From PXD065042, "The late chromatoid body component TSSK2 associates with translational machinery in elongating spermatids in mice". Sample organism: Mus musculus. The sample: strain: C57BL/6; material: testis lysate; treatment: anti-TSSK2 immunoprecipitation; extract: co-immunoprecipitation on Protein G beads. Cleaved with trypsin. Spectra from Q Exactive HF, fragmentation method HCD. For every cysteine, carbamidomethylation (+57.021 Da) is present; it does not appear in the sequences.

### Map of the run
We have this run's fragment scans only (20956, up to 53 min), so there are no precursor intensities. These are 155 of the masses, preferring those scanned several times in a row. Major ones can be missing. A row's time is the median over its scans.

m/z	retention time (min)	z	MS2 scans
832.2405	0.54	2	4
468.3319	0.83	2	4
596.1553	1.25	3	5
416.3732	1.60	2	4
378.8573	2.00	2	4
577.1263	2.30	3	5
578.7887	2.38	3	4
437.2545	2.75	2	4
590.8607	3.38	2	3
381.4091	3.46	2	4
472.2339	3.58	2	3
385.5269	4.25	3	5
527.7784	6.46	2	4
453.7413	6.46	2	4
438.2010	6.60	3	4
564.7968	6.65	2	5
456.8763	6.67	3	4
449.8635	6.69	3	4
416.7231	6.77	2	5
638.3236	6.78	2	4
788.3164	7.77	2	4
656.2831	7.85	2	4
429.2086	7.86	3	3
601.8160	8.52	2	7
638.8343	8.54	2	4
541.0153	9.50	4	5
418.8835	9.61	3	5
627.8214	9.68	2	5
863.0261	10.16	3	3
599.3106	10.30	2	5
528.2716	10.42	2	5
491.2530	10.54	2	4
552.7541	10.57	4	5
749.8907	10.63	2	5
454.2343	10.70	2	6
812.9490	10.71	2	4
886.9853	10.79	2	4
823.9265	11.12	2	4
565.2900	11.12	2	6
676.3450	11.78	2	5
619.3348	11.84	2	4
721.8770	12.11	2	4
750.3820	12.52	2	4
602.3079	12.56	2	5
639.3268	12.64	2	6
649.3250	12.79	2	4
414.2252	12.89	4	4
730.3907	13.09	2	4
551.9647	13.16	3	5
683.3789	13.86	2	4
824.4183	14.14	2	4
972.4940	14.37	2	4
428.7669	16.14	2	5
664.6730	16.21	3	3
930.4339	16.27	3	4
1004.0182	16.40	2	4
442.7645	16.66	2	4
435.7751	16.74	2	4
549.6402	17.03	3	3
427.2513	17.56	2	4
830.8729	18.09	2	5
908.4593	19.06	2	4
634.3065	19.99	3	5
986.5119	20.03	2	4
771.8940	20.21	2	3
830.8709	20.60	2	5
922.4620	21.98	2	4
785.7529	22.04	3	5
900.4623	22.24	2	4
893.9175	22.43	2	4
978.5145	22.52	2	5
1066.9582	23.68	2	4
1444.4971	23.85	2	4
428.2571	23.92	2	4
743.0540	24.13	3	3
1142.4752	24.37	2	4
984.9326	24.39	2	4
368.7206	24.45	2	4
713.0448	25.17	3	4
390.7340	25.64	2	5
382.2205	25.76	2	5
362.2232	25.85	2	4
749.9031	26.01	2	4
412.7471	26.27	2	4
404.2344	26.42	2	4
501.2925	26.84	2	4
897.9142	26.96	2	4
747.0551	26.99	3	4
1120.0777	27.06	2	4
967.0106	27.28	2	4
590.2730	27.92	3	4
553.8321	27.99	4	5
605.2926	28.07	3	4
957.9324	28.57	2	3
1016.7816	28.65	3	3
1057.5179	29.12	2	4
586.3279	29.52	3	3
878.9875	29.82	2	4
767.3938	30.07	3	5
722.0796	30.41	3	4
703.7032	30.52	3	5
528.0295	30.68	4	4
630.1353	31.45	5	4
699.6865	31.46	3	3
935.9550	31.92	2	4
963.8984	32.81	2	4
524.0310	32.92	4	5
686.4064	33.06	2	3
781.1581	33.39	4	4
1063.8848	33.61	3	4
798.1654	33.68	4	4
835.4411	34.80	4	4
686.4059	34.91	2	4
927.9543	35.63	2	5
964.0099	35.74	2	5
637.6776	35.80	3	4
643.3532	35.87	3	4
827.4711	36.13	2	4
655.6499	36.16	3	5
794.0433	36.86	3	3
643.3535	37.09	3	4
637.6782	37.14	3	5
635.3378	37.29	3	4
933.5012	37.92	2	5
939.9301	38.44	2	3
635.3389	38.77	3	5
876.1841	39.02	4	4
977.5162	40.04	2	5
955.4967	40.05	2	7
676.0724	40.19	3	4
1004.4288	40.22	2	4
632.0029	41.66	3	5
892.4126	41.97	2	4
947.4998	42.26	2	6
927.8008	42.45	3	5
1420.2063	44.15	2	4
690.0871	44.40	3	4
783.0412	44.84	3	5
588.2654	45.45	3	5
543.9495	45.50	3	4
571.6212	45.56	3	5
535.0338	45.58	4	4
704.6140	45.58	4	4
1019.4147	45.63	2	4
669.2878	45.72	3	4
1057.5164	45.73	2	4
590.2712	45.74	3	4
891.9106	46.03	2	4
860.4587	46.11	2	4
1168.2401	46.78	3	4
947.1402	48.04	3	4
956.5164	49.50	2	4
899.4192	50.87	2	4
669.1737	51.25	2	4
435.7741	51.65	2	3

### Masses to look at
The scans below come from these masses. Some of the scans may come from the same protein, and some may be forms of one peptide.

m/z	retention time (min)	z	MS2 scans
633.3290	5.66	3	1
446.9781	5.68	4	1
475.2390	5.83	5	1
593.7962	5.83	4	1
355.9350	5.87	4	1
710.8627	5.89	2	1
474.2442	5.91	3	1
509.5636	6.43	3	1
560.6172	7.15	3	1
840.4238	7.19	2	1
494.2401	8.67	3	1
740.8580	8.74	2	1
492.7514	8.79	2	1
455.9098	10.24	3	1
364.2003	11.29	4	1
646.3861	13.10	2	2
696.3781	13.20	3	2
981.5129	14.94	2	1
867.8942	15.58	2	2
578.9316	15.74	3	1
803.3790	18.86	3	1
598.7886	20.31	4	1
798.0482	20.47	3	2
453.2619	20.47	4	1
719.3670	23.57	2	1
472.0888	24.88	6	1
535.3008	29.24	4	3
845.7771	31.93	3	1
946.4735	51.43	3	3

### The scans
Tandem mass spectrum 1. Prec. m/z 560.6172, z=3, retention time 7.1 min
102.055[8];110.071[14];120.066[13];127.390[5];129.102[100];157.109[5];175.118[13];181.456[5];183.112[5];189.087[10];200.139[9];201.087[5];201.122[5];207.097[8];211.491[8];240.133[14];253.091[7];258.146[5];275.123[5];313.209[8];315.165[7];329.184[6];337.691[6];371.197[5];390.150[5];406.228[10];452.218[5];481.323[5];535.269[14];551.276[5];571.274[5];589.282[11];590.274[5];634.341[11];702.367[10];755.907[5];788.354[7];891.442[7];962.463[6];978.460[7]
Candidate sequences:
1. AKDHHISGAEVEKAST [99%]
Matched peaks: 102.055 -> y1-H2O, 110.071 -> imm(H), 120.066 -> y1, 183.112 -> b2-NH3, 189.087 -> y2-H2O, 200.139 -> b2, 207.097 -> y2, 240.133 -> internal-ISG-H2O, 258.146 -> internal-ISG, 315.165 -> b3, 390.150 -> internal-DHH, 406.228 -> y4, 452.218 -> b4, 535.269 -> y5, 571.274 -> b5-H2O, 589.282 -> b5, 634.341 -> y6, 702.367 -> b6, 891.442 -> y9, 978.460 -> y10

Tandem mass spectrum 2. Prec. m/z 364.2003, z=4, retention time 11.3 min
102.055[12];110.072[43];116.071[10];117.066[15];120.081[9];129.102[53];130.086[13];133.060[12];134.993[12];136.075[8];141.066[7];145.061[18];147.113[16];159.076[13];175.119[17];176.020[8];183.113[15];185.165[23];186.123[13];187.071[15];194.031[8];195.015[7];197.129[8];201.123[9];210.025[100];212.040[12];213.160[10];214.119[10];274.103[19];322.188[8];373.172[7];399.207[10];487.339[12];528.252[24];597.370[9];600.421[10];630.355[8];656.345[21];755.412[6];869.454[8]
Candidate sequences:
1. SGEVLVNVKEHSR [99%]
Matched peaks: 102.055 -> imm(E), 110.072 -> imm(H), 117.066 -> a2, 145.061 -> b2, 175.119 -> y1, 274.103 -> b3, 373.172 -> b4, 399.207 -> y3, 528.252 -> y4, 656.345 -> y5, 755.412 -> y6, 869.454 -> y7

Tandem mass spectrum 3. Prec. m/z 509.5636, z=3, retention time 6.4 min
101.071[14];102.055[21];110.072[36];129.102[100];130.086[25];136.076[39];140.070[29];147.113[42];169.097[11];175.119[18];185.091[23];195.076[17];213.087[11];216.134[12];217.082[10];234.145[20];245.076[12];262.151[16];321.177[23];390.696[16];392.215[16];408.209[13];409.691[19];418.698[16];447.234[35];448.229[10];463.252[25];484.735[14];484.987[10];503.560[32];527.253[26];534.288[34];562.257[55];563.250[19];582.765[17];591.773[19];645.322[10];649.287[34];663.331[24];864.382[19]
Candidate sequences:
1. QTDECIRSESSSK [99%]
Matched peaks: 101.071 -> a1, 102.055 -> imm(E), 129.102 -> y1-H2O, 130.086 -> y1-NH3, 147.113 -> y1, 213.087 -> b2-NH3, 216.134 -> y2-H2O, 234.145 -> y2, 321.177 -> y3, 390.696 -> y7++, 408.209 -> y4, 447.234 -> y8++, 503.560 -> p-H2O+++, 527.253 -> y9++, 582.765 -> y10-H2O++, 591.773 -> y10++, 649.287 -> y11++
Likely interfering peptide: EKRDDGYEAAASSK (3+), giving 392.215 -> y4, 463.252 -> y5, 534.288 -> y6, 663.331 -> y7, 864.382 -> b7

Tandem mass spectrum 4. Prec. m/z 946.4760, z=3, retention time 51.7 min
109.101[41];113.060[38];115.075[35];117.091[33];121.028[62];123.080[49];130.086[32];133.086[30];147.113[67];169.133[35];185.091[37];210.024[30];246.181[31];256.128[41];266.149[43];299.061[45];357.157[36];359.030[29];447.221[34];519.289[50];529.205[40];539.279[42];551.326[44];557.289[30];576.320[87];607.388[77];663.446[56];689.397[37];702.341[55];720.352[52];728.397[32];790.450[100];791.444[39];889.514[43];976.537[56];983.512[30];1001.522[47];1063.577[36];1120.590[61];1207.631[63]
Candidate sequences: no peptide assigned

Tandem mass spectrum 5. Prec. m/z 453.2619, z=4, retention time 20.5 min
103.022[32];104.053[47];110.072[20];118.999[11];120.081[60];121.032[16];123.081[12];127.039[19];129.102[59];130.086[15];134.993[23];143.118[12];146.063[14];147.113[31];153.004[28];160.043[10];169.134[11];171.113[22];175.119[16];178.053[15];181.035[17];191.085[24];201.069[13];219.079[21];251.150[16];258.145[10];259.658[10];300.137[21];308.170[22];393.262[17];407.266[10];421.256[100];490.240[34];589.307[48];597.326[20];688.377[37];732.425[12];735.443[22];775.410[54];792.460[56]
Candidate sequences:
1. HLGLPVFNTVKEAKEK [90%]
Matched peaks: 110.072 -> imm(H), 120.081 -> imm(F), 129.102 -> y1-H2O, 130.086 -> y1-NH3, 147.113 -> y1, 251.150 -> b2, 258.145 -> y2-H2O, 259.658 -> b5++, 308.170 -> b3, 393.262 -> a4, 421.256 -> b4, 597.326 -> y10++, 732.425 -> y6

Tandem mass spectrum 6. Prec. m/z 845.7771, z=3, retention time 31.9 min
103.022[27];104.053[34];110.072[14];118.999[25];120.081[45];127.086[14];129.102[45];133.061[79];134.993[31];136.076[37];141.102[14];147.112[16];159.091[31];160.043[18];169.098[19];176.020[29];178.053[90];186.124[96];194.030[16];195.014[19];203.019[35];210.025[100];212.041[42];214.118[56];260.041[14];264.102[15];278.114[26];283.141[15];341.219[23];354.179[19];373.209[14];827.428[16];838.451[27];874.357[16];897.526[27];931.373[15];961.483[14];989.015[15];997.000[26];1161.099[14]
Candidate sequences:
1. NVSAWLSTPTNHLSEPPWVATVK as its M+1 isotope [60%]
Matched peaks: 110.072 -> imm(H), 129.102 -> y1-H2O, 147.112 -> y1, 159.091 -> imm(W), 186.124 -> a2, 214.118 -> b2, 283.141 -> b3-H2O, 354.179 -> b4-H2O, 838.451 -> y15++, 897.526 -> y8, 989.015 -> y18++, 1161.099 -> y21++

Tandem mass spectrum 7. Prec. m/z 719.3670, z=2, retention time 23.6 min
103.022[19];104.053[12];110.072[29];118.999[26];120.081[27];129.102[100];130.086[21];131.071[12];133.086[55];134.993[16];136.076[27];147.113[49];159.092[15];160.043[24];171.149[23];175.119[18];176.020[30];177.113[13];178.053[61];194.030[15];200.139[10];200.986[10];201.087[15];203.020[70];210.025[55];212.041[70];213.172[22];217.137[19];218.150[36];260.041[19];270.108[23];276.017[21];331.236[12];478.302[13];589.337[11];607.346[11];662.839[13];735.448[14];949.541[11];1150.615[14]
Candidate sequences:
1. [Acetyl]-ASSSNDVKEFLAK [99%]
Matched peaks: 120.081 -> imm(F), 129.102 -> y1-H2O, 130.086 -> y1-NH3, 147.113 -> y1, 200.139 -> y2-H2O, 201.087 -> b2, 218.150 -> y2, 270.108 -> b3-H2O, 331.236 -> y3, 478.302 -> y4, 589.337 -> y5-H2O, 607.346 -> y5, 662.839 -> y12++, 735.448 -> y6, 949.541 -> y8, 1150.615 -> y10

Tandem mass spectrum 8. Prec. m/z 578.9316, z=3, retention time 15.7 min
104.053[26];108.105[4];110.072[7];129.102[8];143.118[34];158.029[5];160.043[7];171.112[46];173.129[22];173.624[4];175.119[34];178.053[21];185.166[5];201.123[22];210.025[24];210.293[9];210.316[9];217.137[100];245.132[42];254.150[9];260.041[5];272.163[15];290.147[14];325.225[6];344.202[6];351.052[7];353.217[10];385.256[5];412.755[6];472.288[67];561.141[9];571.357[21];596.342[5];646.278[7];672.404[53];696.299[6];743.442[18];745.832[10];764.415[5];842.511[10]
Candidate sequences:
1. MLVTPENEDRMEDR [90%]
Matched peaks: 104.053 -> imm(M), 175.119 -> y1, 217.137 -> a2, 245.132 -> b2, 290.147 -> y2, 344.202 -> b3, 696.299 -> y11++, 745.832 -> y12++

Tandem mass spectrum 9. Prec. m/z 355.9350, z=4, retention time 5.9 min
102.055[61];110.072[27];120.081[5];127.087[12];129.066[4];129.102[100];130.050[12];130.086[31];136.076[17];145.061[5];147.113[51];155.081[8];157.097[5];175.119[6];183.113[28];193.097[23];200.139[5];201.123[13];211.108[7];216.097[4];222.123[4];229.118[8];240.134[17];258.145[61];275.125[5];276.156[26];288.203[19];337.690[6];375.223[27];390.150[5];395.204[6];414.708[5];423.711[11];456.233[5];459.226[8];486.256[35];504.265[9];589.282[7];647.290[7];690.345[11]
Against scan 1, the neutral mass is about 259.12 Da lighter. Recurring here: scan 1's b2 and b5. Moved by the same mass: that scan's y4 to 147.113 (y1 here), y5 to 276.156 (y2 here), y6 to 375.223 (y3 here).
Candidate sequences:
1. AKDHHISGAEVEK [99%]
Matched peaks: 102.055 -> imm(E), 110.072 -> imm(H), 129.066 -> internal-GA, 129.102 -> y1-H2O, 130.086 -> y1-NH3, 145.061 -> internal-SG, 147.113 -> y1, 183.113 -> b2-NH3, 200.139 -> b2, 201.123 -> internal-IS, 211.108 -> internal-EV-H2O, 216.097 -> internal-SGA, 229.118 -> internal-EV, 258.145 -> y2-H2O, 275.125 -> internal-HH, 276.156 -> y2, 375.223 -> y3, 390.150 -> internal-DHH, 395.204 -> b7++, 414.708 -> b8-H2O++, 423.711 -> b8++, 486.256 -> y4-H2O, 504.265 -> y4, 589.282 -> b5

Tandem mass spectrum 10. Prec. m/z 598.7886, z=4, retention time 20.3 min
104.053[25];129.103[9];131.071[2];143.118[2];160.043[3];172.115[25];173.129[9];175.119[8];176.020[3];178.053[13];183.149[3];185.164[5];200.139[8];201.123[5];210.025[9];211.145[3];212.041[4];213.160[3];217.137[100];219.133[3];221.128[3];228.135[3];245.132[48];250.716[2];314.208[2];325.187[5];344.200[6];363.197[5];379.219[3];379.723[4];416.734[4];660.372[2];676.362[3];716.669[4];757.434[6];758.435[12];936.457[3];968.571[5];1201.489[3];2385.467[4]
Against scan 8, the neutral mass is about 657.35 Da heavier. Shared peaks include that scan's b2, b3 and y1.
Candidate sequences:
1. MLVTPENEDRMEDRLAETSR [90%]
Matched peaks: 104.053 -> imm(M), 173.129 -> internal-VT-CO, 175.119 -> y1, 185.164 -> internal-LV-CO, 201.123 -> internal-VT, 213.160 -> internal-LV, 217.137 -> a2, 245.132 -> b2, 314.208 -> internal-LVT, 344.200 -> b3, 363.197 -> y3, 416.734 -> y7++, 676.362 -> y6, 716.669 -> y18+++

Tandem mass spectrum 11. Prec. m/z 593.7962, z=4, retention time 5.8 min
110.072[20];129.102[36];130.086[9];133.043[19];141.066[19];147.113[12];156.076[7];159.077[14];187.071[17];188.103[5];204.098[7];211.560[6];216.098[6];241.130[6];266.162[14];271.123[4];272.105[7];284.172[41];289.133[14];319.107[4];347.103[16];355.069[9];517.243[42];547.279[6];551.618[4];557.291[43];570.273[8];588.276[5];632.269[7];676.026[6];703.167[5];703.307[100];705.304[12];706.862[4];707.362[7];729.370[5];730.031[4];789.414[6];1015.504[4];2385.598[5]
Candidate sequences:
1. ADCKLDTRPGSRPEHRPDHK [90%]
Matched peaks: 110.072 -> imm(H), 129.102 -> y1-H2O, 130.086 -> y1-NH3, 133.043 -> imm(C(cam)), 147.113 -> y1, 159.077 -> a2, 187.071 -> b2, 266.162 -> y2-H2O, 284.172 -> y2, 289.133 -> internal-CK, 319.107 -> a3, 347.103 -> b3, 517.243 -> internal-DCKL, 547.279 -> y18++++, 557.291 -> y14+++, 570.273 -> b5-H2O, 588.276 -> b5, 676.026 -> y17+++, 703.307 -> b6, 706.862 -> y12++, 707.362 -> y12++ iso1, 729.370 -> y18+++, 789.414 -> y6, 1015.504 -> y8

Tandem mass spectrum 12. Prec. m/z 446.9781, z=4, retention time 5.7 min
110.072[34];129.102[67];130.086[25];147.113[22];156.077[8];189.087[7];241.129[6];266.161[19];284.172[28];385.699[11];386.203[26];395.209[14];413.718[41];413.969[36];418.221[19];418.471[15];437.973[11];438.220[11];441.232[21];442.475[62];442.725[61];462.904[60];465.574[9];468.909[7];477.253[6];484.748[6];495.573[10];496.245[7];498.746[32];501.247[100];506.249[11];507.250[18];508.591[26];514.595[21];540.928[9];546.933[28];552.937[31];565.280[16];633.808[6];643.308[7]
Candidate sequences:
1. DTRPGSRPEHRPDHK [90%]
Matched peaks: 110.072 -> imm(H), 129.102 -> y1-H2O, 130.086 -> y1-NH3, 147.113 -> y1, 189.087 -> a2, 266.161 -> y2-H2O, 284.172 -> y2, 385.699 -> b7++, 386.203 -> y6-H2O++, 395.209 -> y6++, 418.221 -> y14++++, 418.471 -> y14++++ iso1, 442.475 -> p-H2O++++, 442.725 -> p-NH3++++, 462.904 -> b12+++, 498.746 -> b9++, 501.247 -> b13+++, 506.249 -> internal-HRPD, 546.933 -> b14+++

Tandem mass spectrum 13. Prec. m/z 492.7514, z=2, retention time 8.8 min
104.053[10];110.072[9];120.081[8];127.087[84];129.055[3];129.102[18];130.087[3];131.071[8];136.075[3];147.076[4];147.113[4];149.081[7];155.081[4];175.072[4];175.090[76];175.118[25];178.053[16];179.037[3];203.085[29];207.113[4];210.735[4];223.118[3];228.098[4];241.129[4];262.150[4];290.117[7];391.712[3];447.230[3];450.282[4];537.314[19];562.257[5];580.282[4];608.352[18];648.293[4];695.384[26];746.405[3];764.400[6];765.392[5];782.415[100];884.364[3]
Candidate sequences:
1. AMSSASFKR [99%]
Matched peaks: 104.053 -> imm(M), 120.081 -> imm(F), 147.076 -> internal-SS-CO, 175.072 -> internal-SS, 175.090 -> a2, 175.118 -> y1, 203.085 -> b2, 290.117 -> b3, 391.712 -> y7++, 450.282 -> y3, 537.314 -> y4, 608.352 -> y5, 695.384 -> y6, 764.400 -> y7-H2O, 765.392 -> y7-NH3, 782.415 -> y7

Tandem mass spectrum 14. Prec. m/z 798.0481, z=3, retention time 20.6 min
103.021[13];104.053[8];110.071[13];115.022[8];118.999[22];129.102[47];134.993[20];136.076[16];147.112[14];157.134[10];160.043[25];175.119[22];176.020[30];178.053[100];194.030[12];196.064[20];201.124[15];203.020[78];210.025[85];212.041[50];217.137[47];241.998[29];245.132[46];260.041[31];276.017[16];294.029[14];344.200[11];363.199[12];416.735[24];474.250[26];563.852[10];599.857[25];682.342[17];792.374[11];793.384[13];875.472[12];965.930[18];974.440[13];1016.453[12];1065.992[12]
Same neutral mass as scan 10, at another charge and at about the same time. Shared peaks include that scan's b2, b3, y1, y3 and y7++.
Candidate sequences:
1. MLVTPENEDRMEDRLAETSR [90%]
Matched peaks: 104.053 -> imm(M), 175.119 -> y1, 217.137 -> a2, 245.132 -> b2, 344.200 -> b3, 363.199 -> y3, 416.735 -> y7++, 474.250 -> y8++, 682.342 -> y11++, 792.374 -> p-NH3+++, 965.930 -> y16-NH3++, 974.440 -> y16++, 1016.453 -> y17-NH3++, 1065.992 -> b18++

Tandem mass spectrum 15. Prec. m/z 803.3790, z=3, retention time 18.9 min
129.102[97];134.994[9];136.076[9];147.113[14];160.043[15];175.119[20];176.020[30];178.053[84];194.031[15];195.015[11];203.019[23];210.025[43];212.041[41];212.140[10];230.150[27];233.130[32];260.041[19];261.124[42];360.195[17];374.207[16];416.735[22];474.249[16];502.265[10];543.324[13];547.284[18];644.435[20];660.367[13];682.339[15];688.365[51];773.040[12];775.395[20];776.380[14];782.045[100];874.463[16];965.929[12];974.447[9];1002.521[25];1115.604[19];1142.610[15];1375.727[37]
Compared with scan 10, this peptide measures about 15.99 Da heavier. Recurring here: scan 10's y1 and y7++. Shifted by that mass: that scan's b2 to 261.124, b3 to 360.195.
Candidate sequences:
1. M[Oxidation]LVTPENEDRMEDRLAETSR [90%]
Matched peaks: 175.119 -> y1, 233.130 -> a2, 261.124 -> b2, 360.195 -> b3, 416.735 -> y7++, 474.249 -> y8++, 682.339 -> y11++, 782.045 -> p-CH4SO+++, 965.929 -> y16-NH3++, 974.447 -> y16++

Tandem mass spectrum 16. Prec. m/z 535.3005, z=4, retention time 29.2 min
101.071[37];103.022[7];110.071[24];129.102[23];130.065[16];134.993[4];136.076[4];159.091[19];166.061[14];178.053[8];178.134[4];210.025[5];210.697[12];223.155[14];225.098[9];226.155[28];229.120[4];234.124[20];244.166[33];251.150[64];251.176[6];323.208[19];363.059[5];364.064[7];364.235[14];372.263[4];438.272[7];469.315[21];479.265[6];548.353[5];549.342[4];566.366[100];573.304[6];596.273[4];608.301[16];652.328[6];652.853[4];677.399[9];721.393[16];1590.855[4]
Candidate sequences:
1. LHIDEILSHSWLQPPKPK [99%]
Matched peaks: 101.071 -> imm(Q), 110.071 -> imm(H), 129.102 -> y1-H2O, 159.091 -> imm(W), 223.155 -> a2, 225.098 -> internal-SH, 226.155 -> y2-H2O, 229.120 -> internal-ID, 244.166 -> y2, 251.150 -> b2, 323.208 -> internal-PPK, 364.235 -> b3, 372.263 -> y3, 469.315 -> y4, 479.265 -> b4, 549.342 -> y5-NH3, 566.366 -> y5, 573.304 -> b10++, 608.301 -> b5, 652.853 -> y11++, 677.399 -> y6-NH3, 721.393 -> b6

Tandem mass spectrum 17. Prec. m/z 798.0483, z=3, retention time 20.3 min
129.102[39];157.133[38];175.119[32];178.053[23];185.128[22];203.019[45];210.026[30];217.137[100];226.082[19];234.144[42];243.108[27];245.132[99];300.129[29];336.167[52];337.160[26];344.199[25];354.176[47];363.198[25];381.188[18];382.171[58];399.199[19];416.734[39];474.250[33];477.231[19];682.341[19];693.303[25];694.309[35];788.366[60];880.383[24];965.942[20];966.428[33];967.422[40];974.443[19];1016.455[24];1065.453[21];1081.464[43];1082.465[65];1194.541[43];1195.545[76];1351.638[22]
Same precursor as scan 14 and at about the same time. The peaks in common include that scan's b2, b3, y1, y3, y7++, y8++, y11++ and y16++.
Candidate sequences:
1. MLVTPENEDRMEDRLAETSR [90%]
Matched peaks: 175.119 -> y1, 217.137 -> a2, 245.132 -> b2, 344.199 -> b3, 363.198 -> y3, 416.734 -> y7++, 474.250 -> y8++, 682.341 -> y11++, 974.443 -> y16++, 1016.455 -> y17-NH3++

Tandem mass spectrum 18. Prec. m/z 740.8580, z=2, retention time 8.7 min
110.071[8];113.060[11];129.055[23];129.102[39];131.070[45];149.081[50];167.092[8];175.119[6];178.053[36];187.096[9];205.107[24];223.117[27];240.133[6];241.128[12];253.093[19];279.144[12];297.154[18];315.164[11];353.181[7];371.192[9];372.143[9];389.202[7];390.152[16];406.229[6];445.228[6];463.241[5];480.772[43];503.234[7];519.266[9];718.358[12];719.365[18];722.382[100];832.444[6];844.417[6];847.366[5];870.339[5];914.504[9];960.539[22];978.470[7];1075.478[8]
Against scan 1, the neutral mass is about 199.13 Da lighter. The peaks in common include that scan's y4 and y10. Moved by the same mass: that scan's b4 to 253.093 (b2 here), b5 to 390.152 (b3 here), b6 to 503.234 (b4 here).
Candidate sequences:
1. DHHISGAEVEKAST [90%]
Matched peaks: 110.071 -> imm(H), 253.093 -> b2, 372.143 -> b3-H2O, 389.202 -> y4-NH3, 390.152 -> b3, 406.229 -> y4, 503.234 -> b4, 847.366 -> b8, 978.470 -> y10, 1075.478 -> b10

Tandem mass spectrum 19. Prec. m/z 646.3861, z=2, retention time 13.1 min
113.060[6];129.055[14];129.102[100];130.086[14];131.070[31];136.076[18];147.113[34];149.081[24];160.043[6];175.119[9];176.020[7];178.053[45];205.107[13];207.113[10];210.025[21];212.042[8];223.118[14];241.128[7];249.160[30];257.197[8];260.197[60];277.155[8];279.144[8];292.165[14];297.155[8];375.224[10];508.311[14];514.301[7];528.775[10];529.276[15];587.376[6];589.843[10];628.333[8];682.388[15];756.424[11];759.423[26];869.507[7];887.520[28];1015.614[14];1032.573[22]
Candidate sequences:
1. IYKKGDIVDIK [99%]
Matched peaks: 129.102 -> y1-H2O, 130.086 -> y1-NH3, 136.076 -> imm(Y), 147.113 -> y1, 249.160 -> a2, 257.197 -> internal-KK, 260.197 -> y2, 277.155 -> b2, 292.165 -> internal-YK, 375.224 -> y3, 508.311 -> y9++, 587.376 -> y5, 589.843 -> y10++, 759.423 -> y7, 869.507 -> y8-H2O, 887.520 -> y8, 1015.614 -> y9, 1032.573 -> b9

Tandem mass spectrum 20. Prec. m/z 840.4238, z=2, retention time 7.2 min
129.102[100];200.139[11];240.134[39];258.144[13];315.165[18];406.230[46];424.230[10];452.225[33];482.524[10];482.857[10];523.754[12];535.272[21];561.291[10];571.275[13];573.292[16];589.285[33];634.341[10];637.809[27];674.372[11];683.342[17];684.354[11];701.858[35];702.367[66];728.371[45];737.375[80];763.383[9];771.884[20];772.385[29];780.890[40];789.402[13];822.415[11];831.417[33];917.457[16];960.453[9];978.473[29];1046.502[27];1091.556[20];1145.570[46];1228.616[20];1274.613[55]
The same neutral mass as scan 1, at another charge and at about the same time. The peaks in common include that scan's b3, b4, b5, b6, y4, y5, y6 and y10.
Candidate sequences:
1. AKDHHISGAEVEKAST [99%]
Matched peaks: 200.139 -> b2, 240.134 -> internal-EK-H2O, 258.144 -> internal-EK, 315.165 -> b3, 406.230 -> y4, 424.230 -> a4, 452.225 -> b4, 523.754 -> b10++, 535.272 -> y5, 561.291 -> a5, 571.275 -> b5-H2O, 573.292 -> b11++, 589.285 -> b5, 634.341 -> y6, 637.809 -> b12++, 674.372 -> a6, 683.342 -> y13++, 684.354 -> b6-H2O, 701.858 -> b13++, 702.367 -> b6, 728.371 -> b14-H2O++, 737.375 -> b14++, 763.383 -> y7, 771.884 -> b15-H2O++, 772.385 -> b15-H2O++ iso1, 780.890 -> b15++, 789.402 -> b7, 831.417 -> p-H2O++, 917.457 -> b9, 978.473 -> y10, 1046.502 -> b10, 1091.556 -> y11, 1145.570 -> b11, 1228.616 -> y12, 1274.613 -> b12

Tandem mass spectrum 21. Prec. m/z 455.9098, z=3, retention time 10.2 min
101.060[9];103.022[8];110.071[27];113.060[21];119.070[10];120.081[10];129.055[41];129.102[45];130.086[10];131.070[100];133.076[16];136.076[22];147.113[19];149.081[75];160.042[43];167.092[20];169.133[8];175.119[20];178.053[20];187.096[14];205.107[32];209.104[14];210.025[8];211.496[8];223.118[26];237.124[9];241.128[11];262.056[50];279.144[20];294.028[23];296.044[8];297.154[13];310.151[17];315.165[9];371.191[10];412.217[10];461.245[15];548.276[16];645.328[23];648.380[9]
Candidate sequences:
1. KAYEIQATSQAR [55%]
Matched peaks: 136.076 -> imm(Y), 175.119 -> y1, 461.245 -> y4

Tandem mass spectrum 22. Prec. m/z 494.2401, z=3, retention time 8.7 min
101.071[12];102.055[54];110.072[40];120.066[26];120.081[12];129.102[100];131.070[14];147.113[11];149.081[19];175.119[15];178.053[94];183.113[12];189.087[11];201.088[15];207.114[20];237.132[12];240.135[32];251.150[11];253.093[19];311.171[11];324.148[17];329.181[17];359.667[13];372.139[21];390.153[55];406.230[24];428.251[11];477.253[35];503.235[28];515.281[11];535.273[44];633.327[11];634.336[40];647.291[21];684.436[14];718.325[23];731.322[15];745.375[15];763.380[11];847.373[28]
Same neutral mass as scan 18, at another charge and at about the same time. Recurring here: scan 18's b2, b3, b4, b8 and y4.
Candidate sequences:
1. DHHISGAEVEKAST [99%]
Matched peaks: 102.055 -> y1-H2O, 110.072 -> imm(H), 120.066 -> y1, 189.087 -> y2-H2O, 201.088 -> internal-AE, 251.150 -> internal-HI, 253.093 -> b2, 311.171 -> internal-EKA-H2O, 324.148 -> b6++, 329.181 -> internal-EKA, 359.667 -> b7++, 372.139 -> b3-H2O, 390.153 -> b3, 406.230 -> y4, 428.251 -> internal-VEKA, 503.235 -> b4, 535.273 -> y5, 634.336 -> y6, 647.291 -> b6, 718.325 -> b7, 745.375 -> y7-H2O, 763.380 -> y7, 847.373 -> b8

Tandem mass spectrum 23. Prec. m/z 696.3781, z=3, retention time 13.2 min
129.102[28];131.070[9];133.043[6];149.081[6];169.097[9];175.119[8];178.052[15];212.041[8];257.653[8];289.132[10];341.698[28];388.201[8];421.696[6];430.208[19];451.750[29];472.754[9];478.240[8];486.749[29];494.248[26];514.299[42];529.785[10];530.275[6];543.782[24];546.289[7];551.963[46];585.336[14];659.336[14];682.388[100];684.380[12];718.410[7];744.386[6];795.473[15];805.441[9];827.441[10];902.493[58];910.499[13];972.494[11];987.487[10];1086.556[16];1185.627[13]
Candidate sequences:
1. KTHYLTQDVVPSTSASKPK [90%]
Matched peaks: 129.102 -> y1-H2O, 451.750 -> y9++, 494.248 -> b8++, 530.275 -> b4, 543.782 -> b9++, 718.410 -> y7, 805.441 -> y8, 902.493 -> y9, 987.487 -> b8, 1086.556 -> b9, 1185.627 -> b10

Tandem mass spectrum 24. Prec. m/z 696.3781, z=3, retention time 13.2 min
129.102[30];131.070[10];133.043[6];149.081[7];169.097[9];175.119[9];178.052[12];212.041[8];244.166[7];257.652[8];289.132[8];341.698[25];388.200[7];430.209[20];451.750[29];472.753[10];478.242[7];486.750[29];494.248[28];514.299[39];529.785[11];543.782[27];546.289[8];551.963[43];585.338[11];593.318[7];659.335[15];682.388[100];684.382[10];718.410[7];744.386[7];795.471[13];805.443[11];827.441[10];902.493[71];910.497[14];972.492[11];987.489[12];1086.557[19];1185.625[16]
The same precursor as scan 23 and at about the same time. Shared peaks include that scan's b8++, b9, b9++, b10, y7, y8, y9 and y9++.
Candidate sequences:
1. KTHYLTQDVVPSTSASKPK [90%]
Matched peaks: 129.102 -> y1-H2O, 244.166 -> y2, 451.750 -> y9++, 494.248 -> b8++, 543.782 -> b9++, 593.318 -> b10++, 718.410 -> y7, 805.443 -> y8, 902.493 -> y9, 987.489 -> b8, 1086.557 -> b9, 1185.625 -> b10

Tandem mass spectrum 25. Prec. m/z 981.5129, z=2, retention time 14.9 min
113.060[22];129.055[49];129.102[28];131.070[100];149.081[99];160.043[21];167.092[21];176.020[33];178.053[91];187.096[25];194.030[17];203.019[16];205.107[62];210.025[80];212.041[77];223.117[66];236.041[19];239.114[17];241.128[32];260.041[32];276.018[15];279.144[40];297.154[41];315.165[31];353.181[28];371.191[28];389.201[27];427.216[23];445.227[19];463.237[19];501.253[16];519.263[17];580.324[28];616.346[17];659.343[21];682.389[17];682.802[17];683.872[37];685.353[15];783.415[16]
Candidate sequences:
1. SSTARPELPAYRGCLRK [35%]
Matched peaks: 129.102 -> y1-H2O, 685.353 -> b13-NH3++

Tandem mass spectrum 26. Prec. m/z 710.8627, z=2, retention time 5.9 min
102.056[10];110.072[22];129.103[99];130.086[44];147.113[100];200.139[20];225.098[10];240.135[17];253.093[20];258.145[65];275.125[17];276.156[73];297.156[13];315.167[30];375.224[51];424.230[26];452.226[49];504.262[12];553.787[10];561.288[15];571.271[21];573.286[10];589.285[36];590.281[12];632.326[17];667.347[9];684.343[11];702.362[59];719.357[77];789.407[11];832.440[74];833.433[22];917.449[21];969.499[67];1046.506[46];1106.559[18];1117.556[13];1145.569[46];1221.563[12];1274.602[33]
The same neutral mass as scan 9, at another charge and at about the same time. Shared peaks include scan 9's b2, b5, y1, y2, y3 and y4.
Candidate sequences:
1. AKDHHISGAEVEK [99%]
Matched peaks: 102.056 -> imm(E), 110.072 -> imm(H), 129.103 -> y1-H2O, 130.086 -> y1-NH3, 147.113 -> y1, 200.139 -> b2, 225.098 -> internal-DH-CO, 253.093 -> internal-DH, 258.145 -> y2-H2O, 275.125 -> internal-HH, 276.156 -> y2, 297.156 -> b3-H2O, 315.167 -> b3, 375.224 -> y3, 424.230 -> a4, 452.226 -> b4, 504.262 -> y4, 553.787 -> y10++, 561.288 -> a5, 571.271 -> b5-H2O, 573.286 -> b11++, 589.285 -> b5, 632.326 -> y6, 702.362 -> b6, 719.357 -> y7, 789.407 -> b7, 832.440 -> y8, 917.449 -> b9, 969.499 -> y9, 1046.506 -> b10, 1106.559 -> y10, 1145.569 -> b11, 1274.602 -> b12

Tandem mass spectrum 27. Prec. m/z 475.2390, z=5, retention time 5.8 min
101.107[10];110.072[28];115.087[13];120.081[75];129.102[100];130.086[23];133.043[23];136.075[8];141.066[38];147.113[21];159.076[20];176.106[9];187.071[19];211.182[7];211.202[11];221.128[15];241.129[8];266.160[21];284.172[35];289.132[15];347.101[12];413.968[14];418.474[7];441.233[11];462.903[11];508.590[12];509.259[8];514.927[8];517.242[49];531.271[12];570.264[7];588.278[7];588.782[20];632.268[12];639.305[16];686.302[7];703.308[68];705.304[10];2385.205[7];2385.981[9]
The same neutral mass as scan 11, at another charge and at about the same time. The peaks in common include scan 11's b2, b3, b5, b6, y1 and y2.
Candidate sequences:
1. ADCKLDTRPGSRPEHRPDHK [90%]
Matched peaks: 101.107 -> imm(K), 110.072 -> imm(H), 129.102 -> y1-H2O, 130.086 -> y1-NH3, 133.043 -> imm(C(cam)), 147.113 -> y1, 159.076 -> a2, 187.071 -> b2, 266.160 -> y2-H2O, 284.172 -> y2, 347.101 -> b3, 517.242 -> internal-DCKL, 570.264 -> b5-H2O, 588.278 -> b5, 703.308 -> b6

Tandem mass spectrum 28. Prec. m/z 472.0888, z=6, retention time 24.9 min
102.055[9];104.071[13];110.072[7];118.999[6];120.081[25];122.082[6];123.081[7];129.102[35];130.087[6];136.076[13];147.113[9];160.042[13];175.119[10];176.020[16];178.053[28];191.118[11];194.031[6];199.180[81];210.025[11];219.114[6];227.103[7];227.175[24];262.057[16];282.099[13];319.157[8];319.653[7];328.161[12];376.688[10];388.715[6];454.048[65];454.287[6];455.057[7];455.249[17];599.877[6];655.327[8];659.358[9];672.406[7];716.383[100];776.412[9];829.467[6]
Candidate sequences:
1. QSRGEPPLPEEDLSKLFKPHQAPAR [60%]
Matched peaks: 102.055 -> imm(E), 110.072 -> imm(H), 120.081 -> imm(F), 175.119 -> y1, 319.157 -> b6-H2O++, 319.653 -> b6-NH3++, 328.161 -> b6++, 376.688 -> b7++, 388.715 -> y7++, 655.327 -> b6, 776.412 -> y7

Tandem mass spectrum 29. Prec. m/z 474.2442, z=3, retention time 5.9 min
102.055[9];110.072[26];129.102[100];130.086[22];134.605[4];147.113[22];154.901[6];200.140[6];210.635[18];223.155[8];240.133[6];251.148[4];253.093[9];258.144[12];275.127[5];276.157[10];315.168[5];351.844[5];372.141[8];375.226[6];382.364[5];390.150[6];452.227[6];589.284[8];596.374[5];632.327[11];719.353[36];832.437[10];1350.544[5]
Same neutral mass as scan 26, at another charge and at about the same time. Shared peaks include that scan's b4, b5, y1, y2, y3, y6, y7 and y8.
Candidate sequences:
1. AKDHHISGAEVEK [99%]
Matched peaks: 102.055 -> imm(E), 110.072 -> imm(H), 129.102 -> y1-H2O, 130.086 -> y1-NH3, 147.113 -> y1, 200.140 -> b2, 253.093 -> internal-DH, 258.144 -> y2-H2O, 275.127 -> internal-HH, 276.157 -> y2, 315.168 -> b3, 375.226 -> y3, 390.150 -> internal-DHH, 452.227 -> b4, 589.284 -> b5, 632.327 -> y6, 719.353 -> y7, 832.437 -> y8

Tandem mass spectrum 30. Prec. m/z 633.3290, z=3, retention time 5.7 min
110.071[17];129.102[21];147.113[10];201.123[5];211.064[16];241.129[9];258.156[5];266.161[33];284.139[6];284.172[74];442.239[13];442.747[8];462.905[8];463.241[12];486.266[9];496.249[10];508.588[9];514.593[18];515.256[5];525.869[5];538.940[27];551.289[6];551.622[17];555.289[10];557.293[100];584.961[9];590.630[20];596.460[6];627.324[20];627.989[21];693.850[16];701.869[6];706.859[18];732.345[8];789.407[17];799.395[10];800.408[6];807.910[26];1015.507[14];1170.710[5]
Compared with scan 12, the neutral mass is about 113.08 Da heavier. Shared peaks include that scan's y1 and y2. Moved by the same mass, divided by the ion's charge: scan 12's b7++ to 442.239 (b8++ here), b9++ to 555.289 (b10++ here).
Candidate sequences:
1. LDTRPGSRPEHRPDHK [90%]
Matched peaks: 110.071 -> imm(H), 129.102 -> y1-H2O, 147.113 -> y1, 201.123 -> a2, 266.161 -> y2-H2O, 284.172 -> y2, 442.239 -> b8++, 486.266 -> b4, 496.249 -> y4, 555.289 -> b10++, 557.293 -> y14+++, 627.324 -> p-H2O+++, 701.869 -> b12++, 706.859 -> y12++, 732.345 -> internal-PEHRPD, 789.407 -> y6, 799.395 -> b14-NH3++, 807.910 -> b14++, 1015.507 -> y8

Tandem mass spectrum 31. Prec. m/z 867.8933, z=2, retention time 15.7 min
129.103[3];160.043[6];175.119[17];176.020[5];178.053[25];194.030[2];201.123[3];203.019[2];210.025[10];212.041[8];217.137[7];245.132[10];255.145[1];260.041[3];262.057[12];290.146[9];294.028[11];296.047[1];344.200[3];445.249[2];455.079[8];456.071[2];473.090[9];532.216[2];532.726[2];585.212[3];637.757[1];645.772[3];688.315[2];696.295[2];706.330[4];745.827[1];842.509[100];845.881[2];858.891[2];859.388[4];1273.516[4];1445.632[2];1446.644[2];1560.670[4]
The same neutral mass as scan 8, at another charge and at about the same time. Recurring here: scan 8's b2, b3, y1, y2, y11++ and y12++.
Candidate sequences:
1. MLVTPENEDRMEDR [99%]
Matched peaks: 175.119 -> y1, 217.137 -> a2, 245.132 -> b2, 290.146 -> y2, 344.200 -> b3, 445.249 -> b4, 532.216 -> y4-H2O, 532.726 -> y8++, 585.212 -> internal-PENED, 645.772 -> y10++, 688.315 -> y5-H2O, 696.295 -> y11++, 706.330 -> y5, 745.827 -> y12++, 858.891 -> p-H2O++, 859.388 -> p-NH3++, 1273.516 -> y10-NH3, 1445.632 -> b12, 1446.644 -> b12 iso1, 1560.670 -> b13

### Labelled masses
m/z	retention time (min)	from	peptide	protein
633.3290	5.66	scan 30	LDTRPGSRPEHRPDHK	Tssk2
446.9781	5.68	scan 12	DTRPGSRPEHRPDHK	Tssk2
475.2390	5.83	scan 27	ADCKLDTRPGSRPEHRPDHK	Tssk2
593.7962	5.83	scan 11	ADCKLDTRPGSRPEHRPDHK	Tssk2
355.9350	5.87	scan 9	AKDHHISGAEVEK	Tssk2
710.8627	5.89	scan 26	AKDHHISGAEVEK	Tssk2
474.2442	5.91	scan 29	AKDHHISGAEVEK	Tssk2
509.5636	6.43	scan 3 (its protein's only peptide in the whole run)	QTDECIRSESSSK	Arhgef6 (rests on one peptide)
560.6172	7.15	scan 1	AKDHHISGAEVEKAST	Tssk2
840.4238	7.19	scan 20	AKDHHISGAEVEKAST	Tssk2
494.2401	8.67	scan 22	DHHISGAEVEKAST	Tssk2
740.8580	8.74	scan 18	DHHISGAEVEKAST	Tssk2
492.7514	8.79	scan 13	AMSSASFKR	Tssk2
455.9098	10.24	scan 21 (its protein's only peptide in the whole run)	KAYEIQATSQAR (uncertain)	ASL1/novel spliced gene fusion protein (C6EQG3), if the peptide is right (rests on one peptide)
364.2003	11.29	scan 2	SGEVLVNVKEHSR	Eif3i
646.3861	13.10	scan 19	IYKKGDIVDIK	Rpl21
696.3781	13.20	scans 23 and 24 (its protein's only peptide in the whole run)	KTHYLTQDVVPSTSASKPK	Hypothetical LOC69357 (Q8C1R9) (rests on one peptide)
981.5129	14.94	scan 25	SSTARPELPAYRGCLRK (only a guess)	-
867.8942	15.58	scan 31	MLVTPENEDRMEDR	Tssk2
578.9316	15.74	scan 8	MLVTPENEDRMEDR	Tssk2
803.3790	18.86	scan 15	M[Oxidation]LVTPENEDRMEDRLAETSR	Tssk2
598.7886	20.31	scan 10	MLVTPENEDRMEDRLAETSR	Tssk2
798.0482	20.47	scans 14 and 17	MLVTPENEDRMEDRLAETSR	Tssk2
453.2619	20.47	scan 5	HLGLPVFNTVKEAKEK	Suclg1
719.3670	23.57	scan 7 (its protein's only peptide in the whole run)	[Acetyl]-ASSSNDVKEFLAK	Prkaca (rests on one peptide)
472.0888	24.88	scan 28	QSRGEPPLPEEDLSKLFKPHQAPAR (uncertain)	Eif3h, if the peptide is right
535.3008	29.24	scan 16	LHIDEILSHSWLQPPKPK	Tssk2
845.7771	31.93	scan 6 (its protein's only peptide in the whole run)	NVSAWLSTPTNHLSEPPWVATVK as its M+1 isotope (uncertain)	Ggn, if the peptide is right (rests on one peptide)
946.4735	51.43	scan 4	not assigned	-

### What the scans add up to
- Scans 1, 8, 9, 10, 11, 12, 13, 14, 15, 16, 17, 18, 20, 22, 26, 27, 29, 30 and 31: 10 peptides of Testis-specific serine/threonine-protein kinase 2 (Tssk2, O54863). These scans cover residues 261-287, 295-314 and 323-358 of its 358 residues.